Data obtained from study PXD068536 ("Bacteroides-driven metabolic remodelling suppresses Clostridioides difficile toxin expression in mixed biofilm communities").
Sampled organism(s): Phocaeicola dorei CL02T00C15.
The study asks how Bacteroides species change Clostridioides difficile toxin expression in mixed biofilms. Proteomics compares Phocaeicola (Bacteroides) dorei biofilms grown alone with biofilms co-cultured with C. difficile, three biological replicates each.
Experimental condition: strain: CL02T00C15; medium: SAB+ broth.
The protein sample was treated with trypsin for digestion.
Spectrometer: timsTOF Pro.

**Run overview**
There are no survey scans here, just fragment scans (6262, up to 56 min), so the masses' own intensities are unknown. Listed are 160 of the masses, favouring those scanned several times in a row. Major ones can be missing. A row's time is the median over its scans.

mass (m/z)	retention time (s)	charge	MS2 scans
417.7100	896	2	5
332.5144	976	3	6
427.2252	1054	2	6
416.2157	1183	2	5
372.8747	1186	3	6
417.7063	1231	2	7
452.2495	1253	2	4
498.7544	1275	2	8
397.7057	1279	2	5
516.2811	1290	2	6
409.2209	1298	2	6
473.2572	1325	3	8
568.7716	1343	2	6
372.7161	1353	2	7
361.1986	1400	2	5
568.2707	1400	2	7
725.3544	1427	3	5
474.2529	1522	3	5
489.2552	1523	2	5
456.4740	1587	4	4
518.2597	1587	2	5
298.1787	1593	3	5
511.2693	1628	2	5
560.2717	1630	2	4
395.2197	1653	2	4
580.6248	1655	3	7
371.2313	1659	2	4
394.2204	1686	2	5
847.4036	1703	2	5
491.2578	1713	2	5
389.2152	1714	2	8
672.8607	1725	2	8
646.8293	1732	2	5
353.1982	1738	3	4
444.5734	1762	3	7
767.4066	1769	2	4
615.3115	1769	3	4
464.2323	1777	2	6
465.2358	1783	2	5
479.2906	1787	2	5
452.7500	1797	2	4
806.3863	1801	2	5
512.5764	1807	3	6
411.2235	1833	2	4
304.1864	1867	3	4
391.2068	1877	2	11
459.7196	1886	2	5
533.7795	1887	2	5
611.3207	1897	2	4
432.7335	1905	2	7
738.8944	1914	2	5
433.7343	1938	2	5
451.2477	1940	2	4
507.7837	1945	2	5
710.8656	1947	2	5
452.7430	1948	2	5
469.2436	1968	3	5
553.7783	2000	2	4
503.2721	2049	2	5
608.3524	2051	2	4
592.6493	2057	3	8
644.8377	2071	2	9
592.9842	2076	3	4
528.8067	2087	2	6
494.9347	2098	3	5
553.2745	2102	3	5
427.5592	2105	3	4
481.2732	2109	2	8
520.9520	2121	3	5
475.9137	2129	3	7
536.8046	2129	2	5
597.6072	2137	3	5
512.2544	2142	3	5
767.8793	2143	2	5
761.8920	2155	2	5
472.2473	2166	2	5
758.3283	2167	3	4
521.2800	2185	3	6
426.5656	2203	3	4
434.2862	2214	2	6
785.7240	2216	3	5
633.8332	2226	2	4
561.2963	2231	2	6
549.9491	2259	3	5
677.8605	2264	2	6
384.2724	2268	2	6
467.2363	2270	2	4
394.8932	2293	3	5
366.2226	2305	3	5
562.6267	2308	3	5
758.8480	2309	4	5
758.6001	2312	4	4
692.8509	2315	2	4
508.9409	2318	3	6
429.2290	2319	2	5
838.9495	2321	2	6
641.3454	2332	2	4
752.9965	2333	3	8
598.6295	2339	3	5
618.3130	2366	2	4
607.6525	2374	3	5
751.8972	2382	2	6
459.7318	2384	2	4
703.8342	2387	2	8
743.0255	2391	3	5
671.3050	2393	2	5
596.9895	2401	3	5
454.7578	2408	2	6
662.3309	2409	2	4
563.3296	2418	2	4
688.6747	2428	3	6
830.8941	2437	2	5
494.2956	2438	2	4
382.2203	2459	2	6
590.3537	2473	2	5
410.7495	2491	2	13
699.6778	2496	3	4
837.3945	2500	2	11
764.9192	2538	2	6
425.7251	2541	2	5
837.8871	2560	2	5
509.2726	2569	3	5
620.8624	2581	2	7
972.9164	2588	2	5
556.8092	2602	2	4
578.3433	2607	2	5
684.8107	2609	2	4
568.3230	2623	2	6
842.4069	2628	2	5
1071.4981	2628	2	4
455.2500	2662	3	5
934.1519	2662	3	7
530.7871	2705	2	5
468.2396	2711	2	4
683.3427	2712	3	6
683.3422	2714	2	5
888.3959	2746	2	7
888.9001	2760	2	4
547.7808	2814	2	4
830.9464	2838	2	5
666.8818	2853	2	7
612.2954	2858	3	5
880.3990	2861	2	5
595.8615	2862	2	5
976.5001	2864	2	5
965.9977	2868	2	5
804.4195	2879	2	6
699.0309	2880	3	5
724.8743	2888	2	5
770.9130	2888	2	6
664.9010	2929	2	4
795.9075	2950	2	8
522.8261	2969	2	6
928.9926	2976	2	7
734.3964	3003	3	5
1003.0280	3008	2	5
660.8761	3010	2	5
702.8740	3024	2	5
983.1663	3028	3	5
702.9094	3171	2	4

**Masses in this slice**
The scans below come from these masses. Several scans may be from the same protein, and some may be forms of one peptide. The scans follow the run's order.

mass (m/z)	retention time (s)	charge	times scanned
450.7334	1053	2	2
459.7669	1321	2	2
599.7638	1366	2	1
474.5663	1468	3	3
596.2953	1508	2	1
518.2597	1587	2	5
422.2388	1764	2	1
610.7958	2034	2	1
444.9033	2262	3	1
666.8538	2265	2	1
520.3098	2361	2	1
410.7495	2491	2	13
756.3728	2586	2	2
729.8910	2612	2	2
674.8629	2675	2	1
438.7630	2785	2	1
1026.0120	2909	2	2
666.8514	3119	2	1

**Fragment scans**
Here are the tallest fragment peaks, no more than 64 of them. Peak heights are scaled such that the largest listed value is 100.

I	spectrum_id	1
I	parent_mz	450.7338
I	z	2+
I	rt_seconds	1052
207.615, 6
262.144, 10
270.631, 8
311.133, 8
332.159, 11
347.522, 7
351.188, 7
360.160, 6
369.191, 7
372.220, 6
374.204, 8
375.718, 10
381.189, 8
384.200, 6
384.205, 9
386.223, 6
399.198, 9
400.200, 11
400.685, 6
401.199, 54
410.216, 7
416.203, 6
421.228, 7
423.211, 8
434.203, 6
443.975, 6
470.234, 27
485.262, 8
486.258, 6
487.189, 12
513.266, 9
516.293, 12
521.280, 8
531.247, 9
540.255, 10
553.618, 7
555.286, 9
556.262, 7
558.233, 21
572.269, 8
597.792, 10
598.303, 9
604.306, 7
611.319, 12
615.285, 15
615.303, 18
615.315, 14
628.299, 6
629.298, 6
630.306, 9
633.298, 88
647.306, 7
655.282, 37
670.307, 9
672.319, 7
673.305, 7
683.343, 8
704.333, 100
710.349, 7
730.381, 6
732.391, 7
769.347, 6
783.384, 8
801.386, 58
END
Peak annotations: 262.144 [y2], 332.159 [internal-PAY], 381.189 [y3-H2O], 399.198 [y3], 401.199 [y7 2+], 470.234 [y4], 487.189 [internal-YAHD], 540.255 [internal-PAYAH], 615.285 [y5-H2O], 633.298 [y5], 655.282 [internal-PAYAHD], 704.333 [y6], 783.384 [y7-H2O], 801.386 [y7]
Possible identities: {"VPAYAHDK": "high, 99%"}
Source protein: Uncharacterized protein (GKD17_14090, A0A858XPE7)

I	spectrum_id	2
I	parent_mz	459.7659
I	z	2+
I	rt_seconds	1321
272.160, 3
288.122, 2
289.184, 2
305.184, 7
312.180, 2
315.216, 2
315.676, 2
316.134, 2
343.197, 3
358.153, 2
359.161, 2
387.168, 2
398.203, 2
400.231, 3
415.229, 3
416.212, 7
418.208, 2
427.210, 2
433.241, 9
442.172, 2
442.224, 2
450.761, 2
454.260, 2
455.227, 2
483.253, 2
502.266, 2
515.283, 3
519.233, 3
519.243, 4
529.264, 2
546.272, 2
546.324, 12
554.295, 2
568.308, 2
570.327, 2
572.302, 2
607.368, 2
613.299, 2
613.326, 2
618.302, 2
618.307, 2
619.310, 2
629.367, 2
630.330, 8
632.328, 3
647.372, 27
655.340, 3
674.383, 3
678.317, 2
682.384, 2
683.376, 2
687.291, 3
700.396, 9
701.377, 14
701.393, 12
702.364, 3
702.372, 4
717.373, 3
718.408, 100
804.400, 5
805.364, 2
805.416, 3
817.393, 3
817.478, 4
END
Peak annotations: 272.160 [b3], 305.184 [y3], 315.676 [y6-NH3 2+], 343.197 [internal-TLQ], 415.229 [y4-H2O], 416.212 [y4-NH3], 433.241 [y4], 450.761 [p-H2O 2+], 546.324 [y5], 629.367 [y6-H2O], 647.372 [y6], 700.396 [y7-H2O], 701.377 [y7-NH3], 718.408 [y7], 817.478 [y8]
Possible identities: {"TVATLQTGK": "high, 99%"}
Source protein: DUF4295 domain-containing protein (CE91St7_36900, A0A1Y4PKV9)

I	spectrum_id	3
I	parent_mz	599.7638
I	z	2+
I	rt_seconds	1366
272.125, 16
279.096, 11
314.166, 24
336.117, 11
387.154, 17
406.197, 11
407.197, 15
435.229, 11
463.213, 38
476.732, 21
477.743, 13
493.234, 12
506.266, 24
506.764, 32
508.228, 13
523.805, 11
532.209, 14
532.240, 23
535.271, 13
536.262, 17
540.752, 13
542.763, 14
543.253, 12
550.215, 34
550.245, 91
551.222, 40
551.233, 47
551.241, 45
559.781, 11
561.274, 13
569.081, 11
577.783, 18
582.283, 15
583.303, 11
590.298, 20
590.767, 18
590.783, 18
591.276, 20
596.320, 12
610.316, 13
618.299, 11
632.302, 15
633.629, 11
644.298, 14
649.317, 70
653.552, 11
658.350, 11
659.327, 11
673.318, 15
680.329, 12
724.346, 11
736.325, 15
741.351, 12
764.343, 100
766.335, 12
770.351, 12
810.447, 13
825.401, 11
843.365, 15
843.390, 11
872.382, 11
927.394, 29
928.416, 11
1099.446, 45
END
Peak annotations: 272.125 [b3], 336.117 [internal-GDY], 406.197 [y4], 463.213 [y5], 532.209 [b5-H2O], 532.240 [y6-H2O], 550.215 [b5], 550.245 [y6], 590.767 [p-H2O 2+], 649.317 [y7], 736.325 [b7], 764.343 [y8], 927.394 [y9], 1099.446 [y11]
Possible identities: {"VGDYDVSGSDGK": "high, 99%"}
Source protein: Outer membrane beta-barrel protein (CE91St7_08150, A0A076IZ74)

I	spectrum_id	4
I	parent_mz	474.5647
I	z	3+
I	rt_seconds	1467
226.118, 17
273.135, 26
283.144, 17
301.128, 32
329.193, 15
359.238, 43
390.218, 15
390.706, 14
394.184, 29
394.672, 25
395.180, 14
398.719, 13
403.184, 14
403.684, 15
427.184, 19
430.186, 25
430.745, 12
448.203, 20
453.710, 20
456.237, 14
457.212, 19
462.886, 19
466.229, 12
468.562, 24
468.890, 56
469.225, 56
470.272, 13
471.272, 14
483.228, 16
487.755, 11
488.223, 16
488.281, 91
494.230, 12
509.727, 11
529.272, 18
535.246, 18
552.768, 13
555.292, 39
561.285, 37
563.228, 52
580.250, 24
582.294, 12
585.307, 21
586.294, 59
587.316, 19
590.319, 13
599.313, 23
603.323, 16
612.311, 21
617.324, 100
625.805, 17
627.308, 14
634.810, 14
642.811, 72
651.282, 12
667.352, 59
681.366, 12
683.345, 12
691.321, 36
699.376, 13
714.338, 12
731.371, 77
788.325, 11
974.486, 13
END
Peak annotations: 273.135 [a2], 301.128 [b2], 359.238 [y3], 394.184 [b6-H2O 2+], 394.672 [b6-NH3 2+], 403.184 [b6 2+], 430.186 [b3-H2O], 448.203 [b3], 468.562 [p-H2O 3+], 468.890 [p-NH3 3+], 469.225 [p-NH3 3+ M+1], 470.272 [y4-H2O], 487.755 [y8 2+], 488.281 [y4], 552.768 [y9-NH3 2+], 561.285 [y9 2+], 563.228 [b4], 599.313 [y5-H2O], 617.324 [y5], 642.811 [y10 2+], 691.321 [b5], 714.338 [y6-NH3], 731.371 [y6], 788.325 [b6-NH3], 974.486 [y8]
Possible identities: {"HYFDKNEEAIR": "high, 99%"}
Source protein: S9 family peptidase (E1I98_13925, A0A4R4GAJ1)

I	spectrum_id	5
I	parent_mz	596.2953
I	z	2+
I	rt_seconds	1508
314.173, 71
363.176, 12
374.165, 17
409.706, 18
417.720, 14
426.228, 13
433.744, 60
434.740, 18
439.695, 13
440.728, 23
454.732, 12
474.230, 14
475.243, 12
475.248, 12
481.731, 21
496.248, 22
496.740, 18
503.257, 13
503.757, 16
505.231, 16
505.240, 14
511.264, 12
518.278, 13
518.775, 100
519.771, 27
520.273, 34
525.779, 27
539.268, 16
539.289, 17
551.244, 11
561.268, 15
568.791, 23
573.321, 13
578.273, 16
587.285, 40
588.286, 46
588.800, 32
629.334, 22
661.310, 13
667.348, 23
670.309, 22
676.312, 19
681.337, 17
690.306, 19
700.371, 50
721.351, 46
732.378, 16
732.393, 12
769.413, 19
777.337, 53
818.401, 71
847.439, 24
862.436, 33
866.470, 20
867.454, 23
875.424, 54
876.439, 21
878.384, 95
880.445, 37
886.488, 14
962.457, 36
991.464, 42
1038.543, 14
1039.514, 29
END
Peak annotations: 439.695 [y8 2+], 561.268 [y5], 587.285 [p-H2O 2+], 690.306 [y6], 777.337 [y7], 878.384 [y8], 991.464 [y9]
Possible identities: {"SLITSEEGNNK": "high, 99%"}
Source protein: Uncharacterized protein (FSA04_13030, A0A5C6KQ32)

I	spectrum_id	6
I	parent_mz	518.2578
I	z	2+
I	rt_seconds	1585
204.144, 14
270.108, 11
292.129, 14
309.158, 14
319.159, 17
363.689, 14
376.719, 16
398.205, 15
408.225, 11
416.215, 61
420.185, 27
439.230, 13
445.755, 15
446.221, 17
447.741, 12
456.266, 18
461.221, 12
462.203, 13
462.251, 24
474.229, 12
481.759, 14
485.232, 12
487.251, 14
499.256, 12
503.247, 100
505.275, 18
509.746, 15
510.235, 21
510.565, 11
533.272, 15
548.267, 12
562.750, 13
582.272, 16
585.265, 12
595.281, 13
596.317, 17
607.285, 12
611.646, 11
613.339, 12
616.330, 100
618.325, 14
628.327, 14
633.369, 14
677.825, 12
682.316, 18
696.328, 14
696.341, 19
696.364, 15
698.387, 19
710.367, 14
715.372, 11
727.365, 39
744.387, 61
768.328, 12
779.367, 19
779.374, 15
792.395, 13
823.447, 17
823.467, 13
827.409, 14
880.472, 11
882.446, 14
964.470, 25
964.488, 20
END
Peak annotations: 270.108 [internal-PDG], 292.129 [b3], 319.159 [y3], 363.689 [y7-H2O 2+], 398.205 [y4-H2O], 416.215 [y4], 420.185 [b4], 474.229 [y9-NH3 2+], 485.232 [y5-H2O], 503.247 [y5], 505.275 [a5], 509.746 [p-NH3 2+], 533.272 [b5], 616.330 [y6], 727.365 [y7-NH3], 744.387 [y7], 964.470 [y9]
Possible identities: {"AGYQISPDGK": "high, 99%"}
Source protein: S9 family peptidase (E1I98_13925, A0A4R4GAJ1)

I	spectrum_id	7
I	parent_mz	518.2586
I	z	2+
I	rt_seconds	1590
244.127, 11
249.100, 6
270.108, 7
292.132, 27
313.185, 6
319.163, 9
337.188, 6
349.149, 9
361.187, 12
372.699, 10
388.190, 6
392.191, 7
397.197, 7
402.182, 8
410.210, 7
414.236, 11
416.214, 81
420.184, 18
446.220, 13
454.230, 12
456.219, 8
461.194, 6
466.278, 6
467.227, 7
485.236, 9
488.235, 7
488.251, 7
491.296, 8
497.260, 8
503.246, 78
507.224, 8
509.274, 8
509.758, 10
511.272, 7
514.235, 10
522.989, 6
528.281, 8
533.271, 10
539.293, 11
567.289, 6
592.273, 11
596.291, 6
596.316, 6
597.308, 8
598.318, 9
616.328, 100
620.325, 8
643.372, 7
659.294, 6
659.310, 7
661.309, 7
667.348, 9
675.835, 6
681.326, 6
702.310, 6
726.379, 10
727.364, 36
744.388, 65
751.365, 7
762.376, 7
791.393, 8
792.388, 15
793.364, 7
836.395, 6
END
Same precursor as scan 6 and at about the same time. Shared peaks include scan 6's b3, b4, b5, y3, y4, y5, y6 and y7.
Peak annotations: 270.108 [internal-PDG], 292.132 [b3], 319.163 [y3], 349.149 [internal-GYQ], 372.699 [y7 2+], 392.191 [a4], 402.182 [b4-H2O], 416.214 [y4], 420.184 [b4], 454.230 [y8 2+], 485.236 [y5-H2O], 503.246 [y5], 533.271 [b5], 598.318 [y6-H2O], 616.328 [y6], 726.379 [y7-H2O], 727.364 [y7-NH3], 744.388 [y7]
Possible identities: {"AGYQISPDGK": "high, 99%"}
Source protein: S9 family peptidase (E1I98_13925, A0A4R4GAJ1)

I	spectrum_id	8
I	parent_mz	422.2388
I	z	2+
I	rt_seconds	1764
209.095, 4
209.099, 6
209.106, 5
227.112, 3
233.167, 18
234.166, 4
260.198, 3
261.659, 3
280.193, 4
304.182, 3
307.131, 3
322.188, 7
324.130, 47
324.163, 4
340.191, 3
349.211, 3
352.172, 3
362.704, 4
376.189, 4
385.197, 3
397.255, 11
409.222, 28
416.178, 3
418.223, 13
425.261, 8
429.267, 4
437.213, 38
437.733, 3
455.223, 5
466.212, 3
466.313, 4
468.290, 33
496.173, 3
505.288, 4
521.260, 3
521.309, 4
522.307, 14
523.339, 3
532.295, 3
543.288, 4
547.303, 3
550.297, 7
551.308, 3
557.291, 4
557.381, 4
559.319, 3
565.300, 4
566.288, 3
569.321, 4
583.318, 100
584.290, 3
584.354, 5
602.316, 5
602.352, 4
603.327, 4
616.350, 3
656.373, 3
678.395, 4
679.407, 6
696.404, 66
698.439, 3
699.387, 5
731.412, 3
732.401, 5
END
Peak annotations: 233.167 [a2], 260.198 [y2], 322.188 [internal-AHL], 324.130 [internal-DAH], 340.191 [y6-NH3 2+], 376.189 [b3], 397.255 [y3], 437.213 [internal-LDAH], 468.290 [y4], 565.300 [y5-H2O], 566.288 [y5-NH3], 583.318 [y5], 584.290 [b5], 678.395 [y6-H2O], 696.404 [y6]
Possible identities: {"FLDAHLK": "high, 99%"}
Source protein: S9 family peptidase (E1I98_13925, A0A4R4GAJ1)

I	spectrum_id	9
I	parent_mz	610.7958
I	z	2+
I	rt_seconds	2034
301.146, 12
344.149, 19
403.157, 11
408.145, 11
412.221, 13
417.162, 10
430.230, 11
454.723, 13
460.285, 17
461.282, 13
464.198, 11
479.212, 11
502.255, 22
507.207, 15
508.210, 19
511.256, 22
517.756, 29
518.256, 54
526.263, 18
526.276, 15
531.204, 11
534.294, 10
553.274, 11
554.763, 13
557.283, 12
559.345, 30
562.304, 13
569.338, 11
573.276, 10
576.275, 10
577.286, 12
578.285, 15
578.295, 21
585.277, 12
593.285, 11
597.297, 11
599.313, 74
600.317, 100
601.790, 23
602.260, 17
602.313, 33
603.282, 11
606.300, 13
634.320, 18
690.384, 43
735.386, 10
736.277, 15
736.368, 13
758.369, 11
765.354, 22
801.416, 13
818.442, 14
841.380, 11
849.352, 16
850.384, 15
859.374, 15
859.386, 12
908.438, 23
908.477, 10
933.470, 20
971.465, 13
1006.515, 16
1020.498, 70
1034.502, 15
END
Peak annotations: 531.204 [b5], 559.345 [y5], 601.790 [p-H2O 2+], 690.384 [y6], 801.416 [y7-NH3], 818.442 [y7], 933.470 [y8], 1020.498 [y9]
Possible identities: {"AESDQMVEALK": "high, 99%"}
Source protein: S9 family peptidase (E1I98_13925, A0A4R4GAJ1)

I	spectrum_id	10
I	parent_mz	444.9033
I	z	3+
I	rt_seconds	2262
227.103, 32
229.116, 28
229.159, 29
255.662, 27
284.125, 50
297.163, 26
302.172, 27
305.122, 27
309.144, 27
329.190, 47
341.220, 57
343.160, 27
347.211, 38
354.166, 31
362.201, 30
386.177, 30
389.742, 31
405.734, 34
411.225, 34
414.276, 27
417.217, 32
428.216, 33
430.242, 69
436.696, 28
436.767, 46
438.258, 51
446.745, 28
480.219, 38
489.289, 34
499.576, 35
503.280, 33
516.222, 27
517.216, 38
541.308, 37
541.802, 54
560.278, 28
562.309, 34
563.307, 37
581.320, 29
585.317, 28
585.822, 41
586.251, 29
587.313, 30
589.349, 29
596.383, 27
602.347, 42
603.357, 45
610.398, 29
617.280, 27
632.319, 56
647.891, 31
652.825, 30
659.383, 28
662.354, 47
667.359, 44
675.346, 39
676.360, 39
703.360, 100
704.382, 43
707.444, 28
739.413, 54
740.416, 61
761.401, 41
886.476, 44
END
Peak annotations: 503.280 [y4], 541.802 [y9 2+], 585.317 [y10 2+], 602.347 [y5], 739.413 [y6], 886.476 [y7]
Possible identities: {"YSPVFHVDQIK": "fairly high, 90%"}
Source protein: S9 family peptidase (E1I98_13925, A0A4R4GAJ1)

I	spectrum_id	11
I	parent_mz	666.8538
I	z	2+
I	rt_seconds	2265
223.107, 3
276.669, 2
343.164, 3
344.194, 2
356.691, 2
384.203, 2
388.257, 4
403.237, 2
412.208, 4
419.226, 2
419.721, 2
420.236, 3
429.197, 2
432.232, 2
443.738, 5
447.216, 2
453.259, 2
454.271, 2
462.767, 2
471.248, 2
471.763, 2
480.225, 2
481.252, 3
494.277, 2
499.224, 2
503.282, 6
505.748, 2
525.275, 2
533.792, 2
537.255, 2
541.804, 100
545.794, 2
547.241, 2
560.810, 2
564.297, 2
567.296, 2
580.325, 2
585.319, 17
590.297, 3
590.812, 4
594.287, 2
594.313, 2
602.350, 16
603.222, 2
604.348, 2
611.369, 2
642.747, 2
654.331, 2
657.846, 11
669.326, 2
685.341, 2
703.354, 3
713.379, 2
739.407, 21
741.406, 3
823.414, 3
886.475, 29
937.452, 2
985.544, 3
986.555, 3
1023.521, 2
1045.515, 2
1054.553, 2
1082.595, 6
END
Same neutral mass as scan 10, in a different charge state and at about the same time. The peaks in common include that scan's y4, y5, y6, y7, y9 2+ and y10 2+.
Peak annotations: 223.107 [a2], 344.194 [internal-PVF], 384.203 [internal-VFH], 388.257 [y3], 419.226 [a4], 443.738 [y7 2+], 447.216 [b4], 481.252 [internal-PVFH], 503.282 [y4], 537.255 [b9 2+], 541.804 [y9 2+], 580.325 [internal-PVFHV], 585.319 [y10 2+], 594.287 [b5], 602.350 [y5], 657.846 [p-H2O 2+], 739.407 [y6], 886.475 [y7], 985.544 [y8], 986.555 [y8 M+1], 1082.595 [y9]
Possible identities: {"YSPVFHVDQIK": "high, 99%"}
Source protein: S9 family peptidase (E1I98_13925, A0A4R4GAJ1)

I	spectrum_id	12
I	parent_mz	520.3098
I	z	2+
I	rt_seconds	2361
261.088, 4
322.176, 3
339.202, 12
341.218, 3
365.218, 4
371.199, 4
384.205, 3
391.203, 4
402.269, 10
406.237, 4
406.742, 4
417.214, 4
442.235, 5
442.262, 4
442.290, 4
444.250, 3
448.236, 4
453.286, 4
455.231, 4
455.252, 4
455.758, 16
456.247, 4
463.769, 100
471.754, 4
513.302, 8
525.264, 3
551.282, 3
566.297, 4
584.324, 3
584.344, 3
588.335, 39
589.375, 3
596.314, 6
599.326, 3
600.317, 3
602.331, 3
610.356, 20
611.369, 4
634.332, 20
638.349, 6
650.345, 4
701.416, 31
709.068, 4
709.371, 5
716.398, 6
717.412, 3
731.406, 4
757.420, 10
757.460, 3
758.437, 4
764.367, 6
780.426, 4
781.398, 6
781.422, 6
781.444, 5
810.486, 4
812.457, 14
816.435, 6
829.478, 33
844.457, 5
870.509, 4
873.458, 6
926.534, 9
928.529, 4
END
Peak annotations: 322.176 [b3-NH3], 339.202 [b3], 402.269 [y4], 406.237 [y8-H2O 2+], 406.742 [y8-H2O 2+ M+1], 455.252 [y9-NH3 2+], 463.769 [y9 2+], 513.302 [y5-H2O], 525.264 [internal-PQLGE], 588.335 [y6], 610.356 [a6], 638.349 [b6], 701.416 [y7], 812.457 [y8-NH3], 829.478 [y8], 926.534 [y9]
Possible identities: {"LPQLGEIAAK": "high, 99%"}
Source protein: 3,4-dihydroxy-2-butanone 4-phosphate synthase (ribB, A0A5C6LG96)

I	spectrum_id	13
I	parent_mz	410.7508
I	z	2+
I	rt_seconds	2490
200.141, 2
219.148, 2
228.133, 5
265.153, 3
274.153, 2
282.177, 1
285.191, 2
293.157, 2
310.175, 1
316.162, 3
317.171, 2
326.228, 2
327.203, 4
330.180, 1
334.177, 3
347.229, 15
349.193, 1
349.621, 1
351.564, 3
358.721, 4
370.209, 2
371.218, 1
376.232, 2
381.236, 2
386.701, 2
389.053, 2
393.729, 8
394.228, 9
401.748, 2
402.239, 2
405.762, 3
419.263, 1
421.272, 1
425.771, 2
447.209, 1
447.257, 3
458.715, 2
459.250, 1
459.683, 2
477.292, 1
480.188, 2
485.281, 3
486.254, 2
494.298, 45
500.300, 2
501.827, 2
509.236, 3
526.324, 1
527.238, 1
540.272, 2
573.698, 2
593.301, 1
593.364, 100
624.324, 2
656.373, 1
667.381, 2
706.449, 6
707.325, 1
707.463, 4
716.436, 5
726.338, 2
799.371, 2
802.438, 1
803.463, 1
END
Peak annotations: none
Possible identities: none found

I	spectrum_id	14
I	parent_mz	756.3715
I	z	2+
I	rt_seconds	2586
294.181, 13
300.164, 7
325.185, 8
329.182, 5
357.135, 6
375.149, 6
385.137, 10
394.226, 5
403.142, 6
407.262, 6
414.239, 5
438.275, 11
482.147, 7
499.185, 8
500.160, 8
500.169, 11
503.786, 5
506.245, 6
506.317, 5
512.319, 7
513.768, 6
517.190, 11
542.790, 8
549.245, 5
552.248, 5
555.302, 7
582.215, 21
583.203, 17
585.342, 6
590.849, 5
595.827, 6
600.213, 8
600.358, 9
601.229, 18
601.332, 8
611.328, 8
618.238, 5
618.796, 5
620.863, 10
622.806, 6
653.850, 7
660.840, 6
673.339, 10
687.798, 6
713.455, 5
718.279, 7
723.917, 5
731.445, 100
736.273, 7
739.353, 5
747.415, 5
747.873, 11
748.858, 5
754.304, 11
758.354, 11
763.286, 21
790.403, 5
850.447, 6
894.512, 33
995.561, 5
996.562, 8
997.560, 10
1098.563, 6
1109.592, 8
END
Peak annotations: 294.181 [y2], 325.185 [internal-PQV], 375.149 [a4], 385.137 [b4-H2O], 403.142 [b4], 407.262 [y3], 499.185 [b5-H2O], 500.160 [b5-NH3], 517.190 [b5], 555.302 [y9 2+], 585.342 [internal-PQVLF], 618.238 [b6], 731.445 [y6], 747.873 [p-NH3 2+], 763.286 [b7-H2O], 894.512 [y7], 995.561 [y8], 1109.592 [y9]
Possible identities: {"EGSENTYPQVLFK": "high, 99%"}
Source protein: histidine kinase (rprX, A0A5M5ZYK5)

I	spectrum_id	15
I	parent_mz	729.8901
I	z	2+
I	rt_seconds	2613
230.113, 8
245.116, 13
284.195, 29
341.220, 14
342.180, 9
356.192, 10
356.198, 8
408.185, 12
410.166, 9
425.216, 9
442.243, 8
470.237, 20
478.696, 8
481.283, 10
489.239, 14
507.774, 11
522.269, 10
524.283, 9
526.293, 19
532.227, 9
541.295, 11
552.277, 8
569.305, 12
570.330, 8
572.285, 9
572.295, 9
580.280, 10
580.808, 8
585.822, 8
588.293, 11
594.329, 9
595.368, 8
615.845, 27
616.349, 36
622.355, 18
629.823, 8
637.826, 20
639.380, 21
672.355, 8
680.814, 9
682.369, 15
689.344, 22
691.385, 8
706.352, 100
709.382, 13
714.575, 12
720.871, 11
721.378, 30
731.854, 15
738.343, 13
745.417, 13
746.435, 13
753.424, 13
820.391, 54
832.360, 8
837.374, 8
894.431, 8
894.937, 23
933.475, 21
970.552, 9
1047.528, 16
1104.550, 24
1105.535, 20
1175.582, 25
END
Peak annotations: 284.195 [b3], 341.220 [internal-LVAG], 356.192 [internal-AGNL], 522.269 [y4], 526.293 [b6], 588.293 [y11 2+], 622.355 [b7-NH3], 637.826 [y12 2+], 639.380 [b7], 706.352 [y6], 720.871 [p-H2O 2+], 721.378 [p-NH3 2+], 753.424 [b8], 820.391 [y7], 933.475 [y8], 1047.528 [y9], 1104.550 [y10], 1175.582 [y11]
Possible identities: {"ALVAGNLNPSEFAR": "high, 99%"}
Source protein: 3,4-dihydroxy-2-butanone 4-phosphate synthase (ribB, A0A5C6LG96)

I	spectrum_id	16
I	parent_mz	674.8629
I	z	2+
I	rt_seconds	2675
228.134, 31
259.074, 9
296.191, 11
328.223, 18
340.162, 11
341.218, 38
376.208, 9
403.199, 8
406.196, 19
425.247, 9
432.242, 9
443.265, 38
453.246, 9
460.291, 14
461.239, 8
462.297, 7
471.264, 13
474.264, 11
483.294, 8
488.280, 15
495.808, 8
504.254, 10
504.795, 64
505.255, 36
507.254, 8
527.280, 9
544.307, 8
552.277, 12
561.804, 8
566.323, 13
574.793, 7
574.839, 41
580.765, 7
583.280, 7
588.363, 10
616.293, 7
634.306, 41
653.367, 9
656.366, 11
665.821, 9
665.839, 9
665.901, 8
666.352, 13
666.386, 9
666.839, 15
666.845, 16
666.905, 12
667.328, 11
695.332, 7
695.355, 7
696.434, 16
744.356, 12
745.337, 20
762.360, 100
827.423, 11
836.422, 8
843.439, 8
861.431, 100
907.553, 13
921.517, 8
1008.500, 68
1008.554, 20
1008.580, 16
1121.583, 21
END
Peak annotations: 228.134 [b2], 341.218 [b3], 406.196 [y4], 460.291 [a4], 471.264 [b4-NH3], 488.280 [b4], 505.255 [y5], 616.293 [y6-H2O], 634.306 [y6], 666.352 [p-NH3 2+], 744.356 [y7-H2O], 745.337 [y7-NH3], 762.360 [y7], 827.423 [b7-NH3], 861.431 [y8], 1008.500 [y9], 1121.583 [y10]
Possible identities: {"LNLFVQEVGSDK": "high, 99%"}
Source protein: S9 family peptidase (E1I98_13925, A0A4R4GAJ1)

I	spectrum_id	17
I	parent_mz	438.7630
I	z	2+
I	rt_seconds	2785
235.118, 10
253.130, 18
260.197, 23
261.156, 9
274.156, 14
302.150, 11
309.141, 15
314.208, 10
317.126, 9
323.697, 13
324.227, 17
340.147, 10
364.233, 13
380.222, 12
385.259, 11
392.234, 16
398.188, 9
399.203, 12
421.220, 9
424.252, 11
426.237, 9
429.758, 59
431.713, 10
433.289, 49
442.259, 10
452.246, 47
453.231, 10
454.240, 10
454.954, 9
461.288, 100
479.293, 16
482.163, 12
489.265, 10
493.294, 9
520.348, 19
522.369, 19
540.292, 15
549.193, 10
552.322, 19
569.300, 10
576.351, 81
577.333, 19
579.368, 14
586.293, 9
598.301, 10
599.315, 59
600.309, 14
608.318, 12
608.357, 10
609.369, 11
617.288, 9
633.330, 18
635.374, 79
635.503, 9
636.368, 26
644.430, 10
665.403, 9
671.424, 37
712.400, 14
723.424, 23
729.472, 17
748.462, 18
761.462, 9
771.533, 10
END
Peak annotations: 260.197 [y2], 340.147 [b3-NH3], 429.758 [p-H2O 2+], 452.246 [b4-H2O], 453.231 [b4-NH3], 520.348 [y4], 599.315 [b5-H2O], 600.309 [b5-NH3], 635.374 [y5], 712.400 [b6-H2O], 748.462 [y6]
Possible identities: {"QLDLFLK": "fairly high, 95%"}
Source protein: histidine kinase (rprX, A0A5M5ZYK5)

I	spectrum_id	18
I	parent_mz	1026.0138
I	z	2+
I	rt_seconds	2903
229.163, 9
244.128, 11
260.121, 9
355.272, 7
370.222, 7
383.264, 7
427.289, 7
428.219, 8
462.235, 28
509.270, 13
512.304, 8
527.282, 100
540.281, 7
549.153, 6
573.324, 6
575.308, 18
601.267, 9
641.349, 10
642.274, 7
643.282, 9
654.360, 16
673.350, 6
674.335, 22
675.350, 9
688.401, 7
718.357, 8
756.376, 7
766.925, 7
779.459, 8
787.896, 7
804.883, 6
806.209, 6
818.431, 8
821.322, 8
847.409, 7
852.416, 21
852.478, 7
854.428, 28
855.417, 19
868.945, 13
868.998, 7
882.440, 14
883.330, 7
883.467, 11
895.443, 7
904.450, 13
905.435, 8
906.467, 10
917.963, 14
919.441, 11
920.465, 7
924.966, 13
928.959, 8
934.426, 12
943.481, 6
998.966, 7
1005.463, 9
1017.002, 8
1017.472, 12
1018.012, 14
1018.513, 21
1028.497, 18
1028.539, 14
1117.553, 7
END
Peak annotations: 355.272 [a4], 383.264 [b4], 462.235 [y4], 512.304 [b5], 575.308 [y5], 641.349 [b6], 688.401 [y6], 756.376 [b7], 818.431 [y7-NH3], 1017.002 [p-H2O 2+]
Possible identities: {"GILVEEDTEETFLLNNSK": "fairly high, 90%"}
Source protein: Dihydroorotase catalytic domain-containing protein (F2Y44_21580, A0A6L3ILJ6)

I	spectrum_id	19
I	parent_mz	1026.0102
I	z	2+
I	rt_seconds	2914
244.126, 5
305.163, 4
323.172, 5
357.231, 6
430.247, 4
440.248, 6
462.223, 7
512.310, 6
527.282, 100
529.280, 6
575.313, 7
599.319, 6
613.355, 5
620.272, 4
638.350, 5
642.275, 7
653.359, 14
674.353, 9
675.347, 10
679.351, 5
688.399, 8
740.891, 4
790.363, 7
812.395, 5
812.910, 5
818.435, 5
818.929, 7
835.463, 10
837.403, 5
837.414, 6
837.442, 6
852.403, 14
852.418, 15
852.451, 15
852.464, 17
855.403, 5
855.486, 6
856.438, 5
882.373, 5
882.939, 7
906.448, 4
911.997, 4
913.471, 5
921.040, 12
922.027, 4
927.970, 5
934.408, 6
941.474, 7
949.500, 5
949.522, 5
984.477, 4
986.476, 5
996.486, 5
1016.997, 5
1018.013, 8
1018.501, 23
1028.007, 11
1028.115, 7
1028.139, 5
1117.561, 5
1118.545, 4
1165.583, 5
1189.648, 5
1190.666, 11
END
Same precursor as scan 18 and at about the same time. Recurring here: scan 18's b5, y4, y5 and y6.
Peak annotations: 462.223 [y4], 512.310 [b5], 575.313 [y5], 688.399 [y6], 818.435 [y7-NH3], 835.463 [y7], 986.476 [b9], 1016.997 [p-H2O 2+]
Possible identities: {"GILVEEDTEETFLLNNSK": "fairly high, 90%"}
Source protein: Dihydroorotase catalytic domain-containing protein (F2Y44_21580, A0A6L3ILJ6)

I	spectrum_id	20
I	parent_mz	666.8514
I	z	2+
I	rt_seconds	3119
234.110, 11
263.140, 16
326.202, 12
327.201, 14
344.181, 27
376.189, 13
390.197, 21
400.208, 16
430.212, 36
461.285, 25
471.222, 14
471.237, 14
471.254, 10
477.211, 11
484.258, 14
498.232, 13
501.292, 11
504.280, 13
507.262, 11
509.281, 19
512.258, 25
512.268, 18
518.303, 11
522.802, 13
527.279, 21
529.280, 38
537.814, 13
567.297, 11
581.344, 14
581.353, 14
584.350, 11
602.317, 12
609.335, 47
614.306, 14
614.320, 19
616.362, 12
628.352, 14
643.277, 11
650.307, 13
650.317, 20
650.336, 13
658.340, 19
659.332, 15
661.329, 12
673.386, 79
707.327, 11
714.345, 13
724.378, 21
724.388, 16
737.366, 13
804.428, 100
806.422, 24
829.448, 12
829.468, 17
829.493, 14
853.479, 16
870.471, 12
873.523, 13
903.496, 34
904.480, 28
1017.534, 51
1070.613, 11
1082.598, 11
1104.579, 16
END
Peak annotations: 327.201 [internal-LNV], 390.197 [y3], 430.212 [b4], 509.281 [y9 2+], 512.258 [b5-NH3], 529.280 [b5], 616.362 [y5], 658.340 [p-NH3 2+], 673.386 [y6], 804.428 [y7], 903.496 [y8], 1017.534 [y9]
Possible identities: {"AMLNVMGLIENK": "high, 99%"}
Source protein: 4-hydroxy-tetrahydrodipicolinate synthase (dapA, A0AAE4RZI4)

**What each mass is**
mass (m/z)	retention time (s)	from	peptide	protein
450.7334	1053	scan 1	VPAYAHDK	Uncharacterized protein (A0A858XPE7)
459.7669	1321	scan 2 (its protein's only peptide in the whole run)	TVATLQTGK	DUF4295 domain-containing protein (A0A1Y4PKV9) (rests on one peptide)
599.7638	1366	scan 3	VGDYDVSGSDGK	Outer membrane beta-barrel protein (A0A076IZ74)
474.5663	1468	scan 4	HYFDKNEEAIR	S9 family peptidase (A0A4R4GAJ1)
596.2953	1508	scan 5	SLITSEEGNNK	Uncharacterized protein (A0A5C6KQ32)
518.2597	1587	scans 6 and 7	AGYQISPDGK	S9 family peptidase (A0A4R4GAJ1)
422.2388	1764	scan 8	FLDAHLK	S9 family peptidase (A0A4R4GAJ1)
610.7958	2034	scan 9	AESDQMVEALK	S9 family peptidase (A0A4R4GAJ1)
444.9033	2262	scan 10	YSPVFHVDQIK	S9 family peptidase (A0A4R4GAJ1)
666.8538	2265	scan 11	YSPVFHVDQIK	S9 family peptidase (A0A4R4GAJ1)
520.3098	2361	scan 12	LPQLGEIAAK	ribB
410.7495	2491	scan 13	not assigned	-
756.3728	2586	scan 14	EGSENTYPQVLFK	rprX
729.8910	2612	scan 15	ALVAGNLNPSEFAR	ribB
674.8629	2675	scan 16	LNLFVQEVGSDK	S9 family peptidase (A0A4R4GAJ1)
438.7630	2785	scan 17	QLDLFLK	rprX
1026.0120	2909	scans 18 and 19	GILVEEDTEETFLLNNSK	Dihydroorotase catalytic domain-containing protein (A0A6L3ILJ6)
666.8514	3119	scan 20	AMLNVMGLIENK	dapA

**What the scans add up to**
- Scans 4, 6, 7, 8, 9, 10, 11 and 16: 6 peptides of S9 family peptidase (E1I98_13925, A0A4R4GAJ1). These scans cover residues 39-48, 60-71, 296-306, 553-563, 580-590 and 624-630 of its 631 residues.
- Scans 12 and 15: 2 peptides of 3,4-dihydroxy-2-butanone 4-phosphate synthase (ribB, A0A5C6LG96). These scans cover residues 110-123 and 175-184 of its 204 residues.
- Scans 14 and 17: 2 peptides of histidine kinase (rprX, A0A5M5ZYK5). These scans cover residues 193-199 and 232-244 of its 532 residues.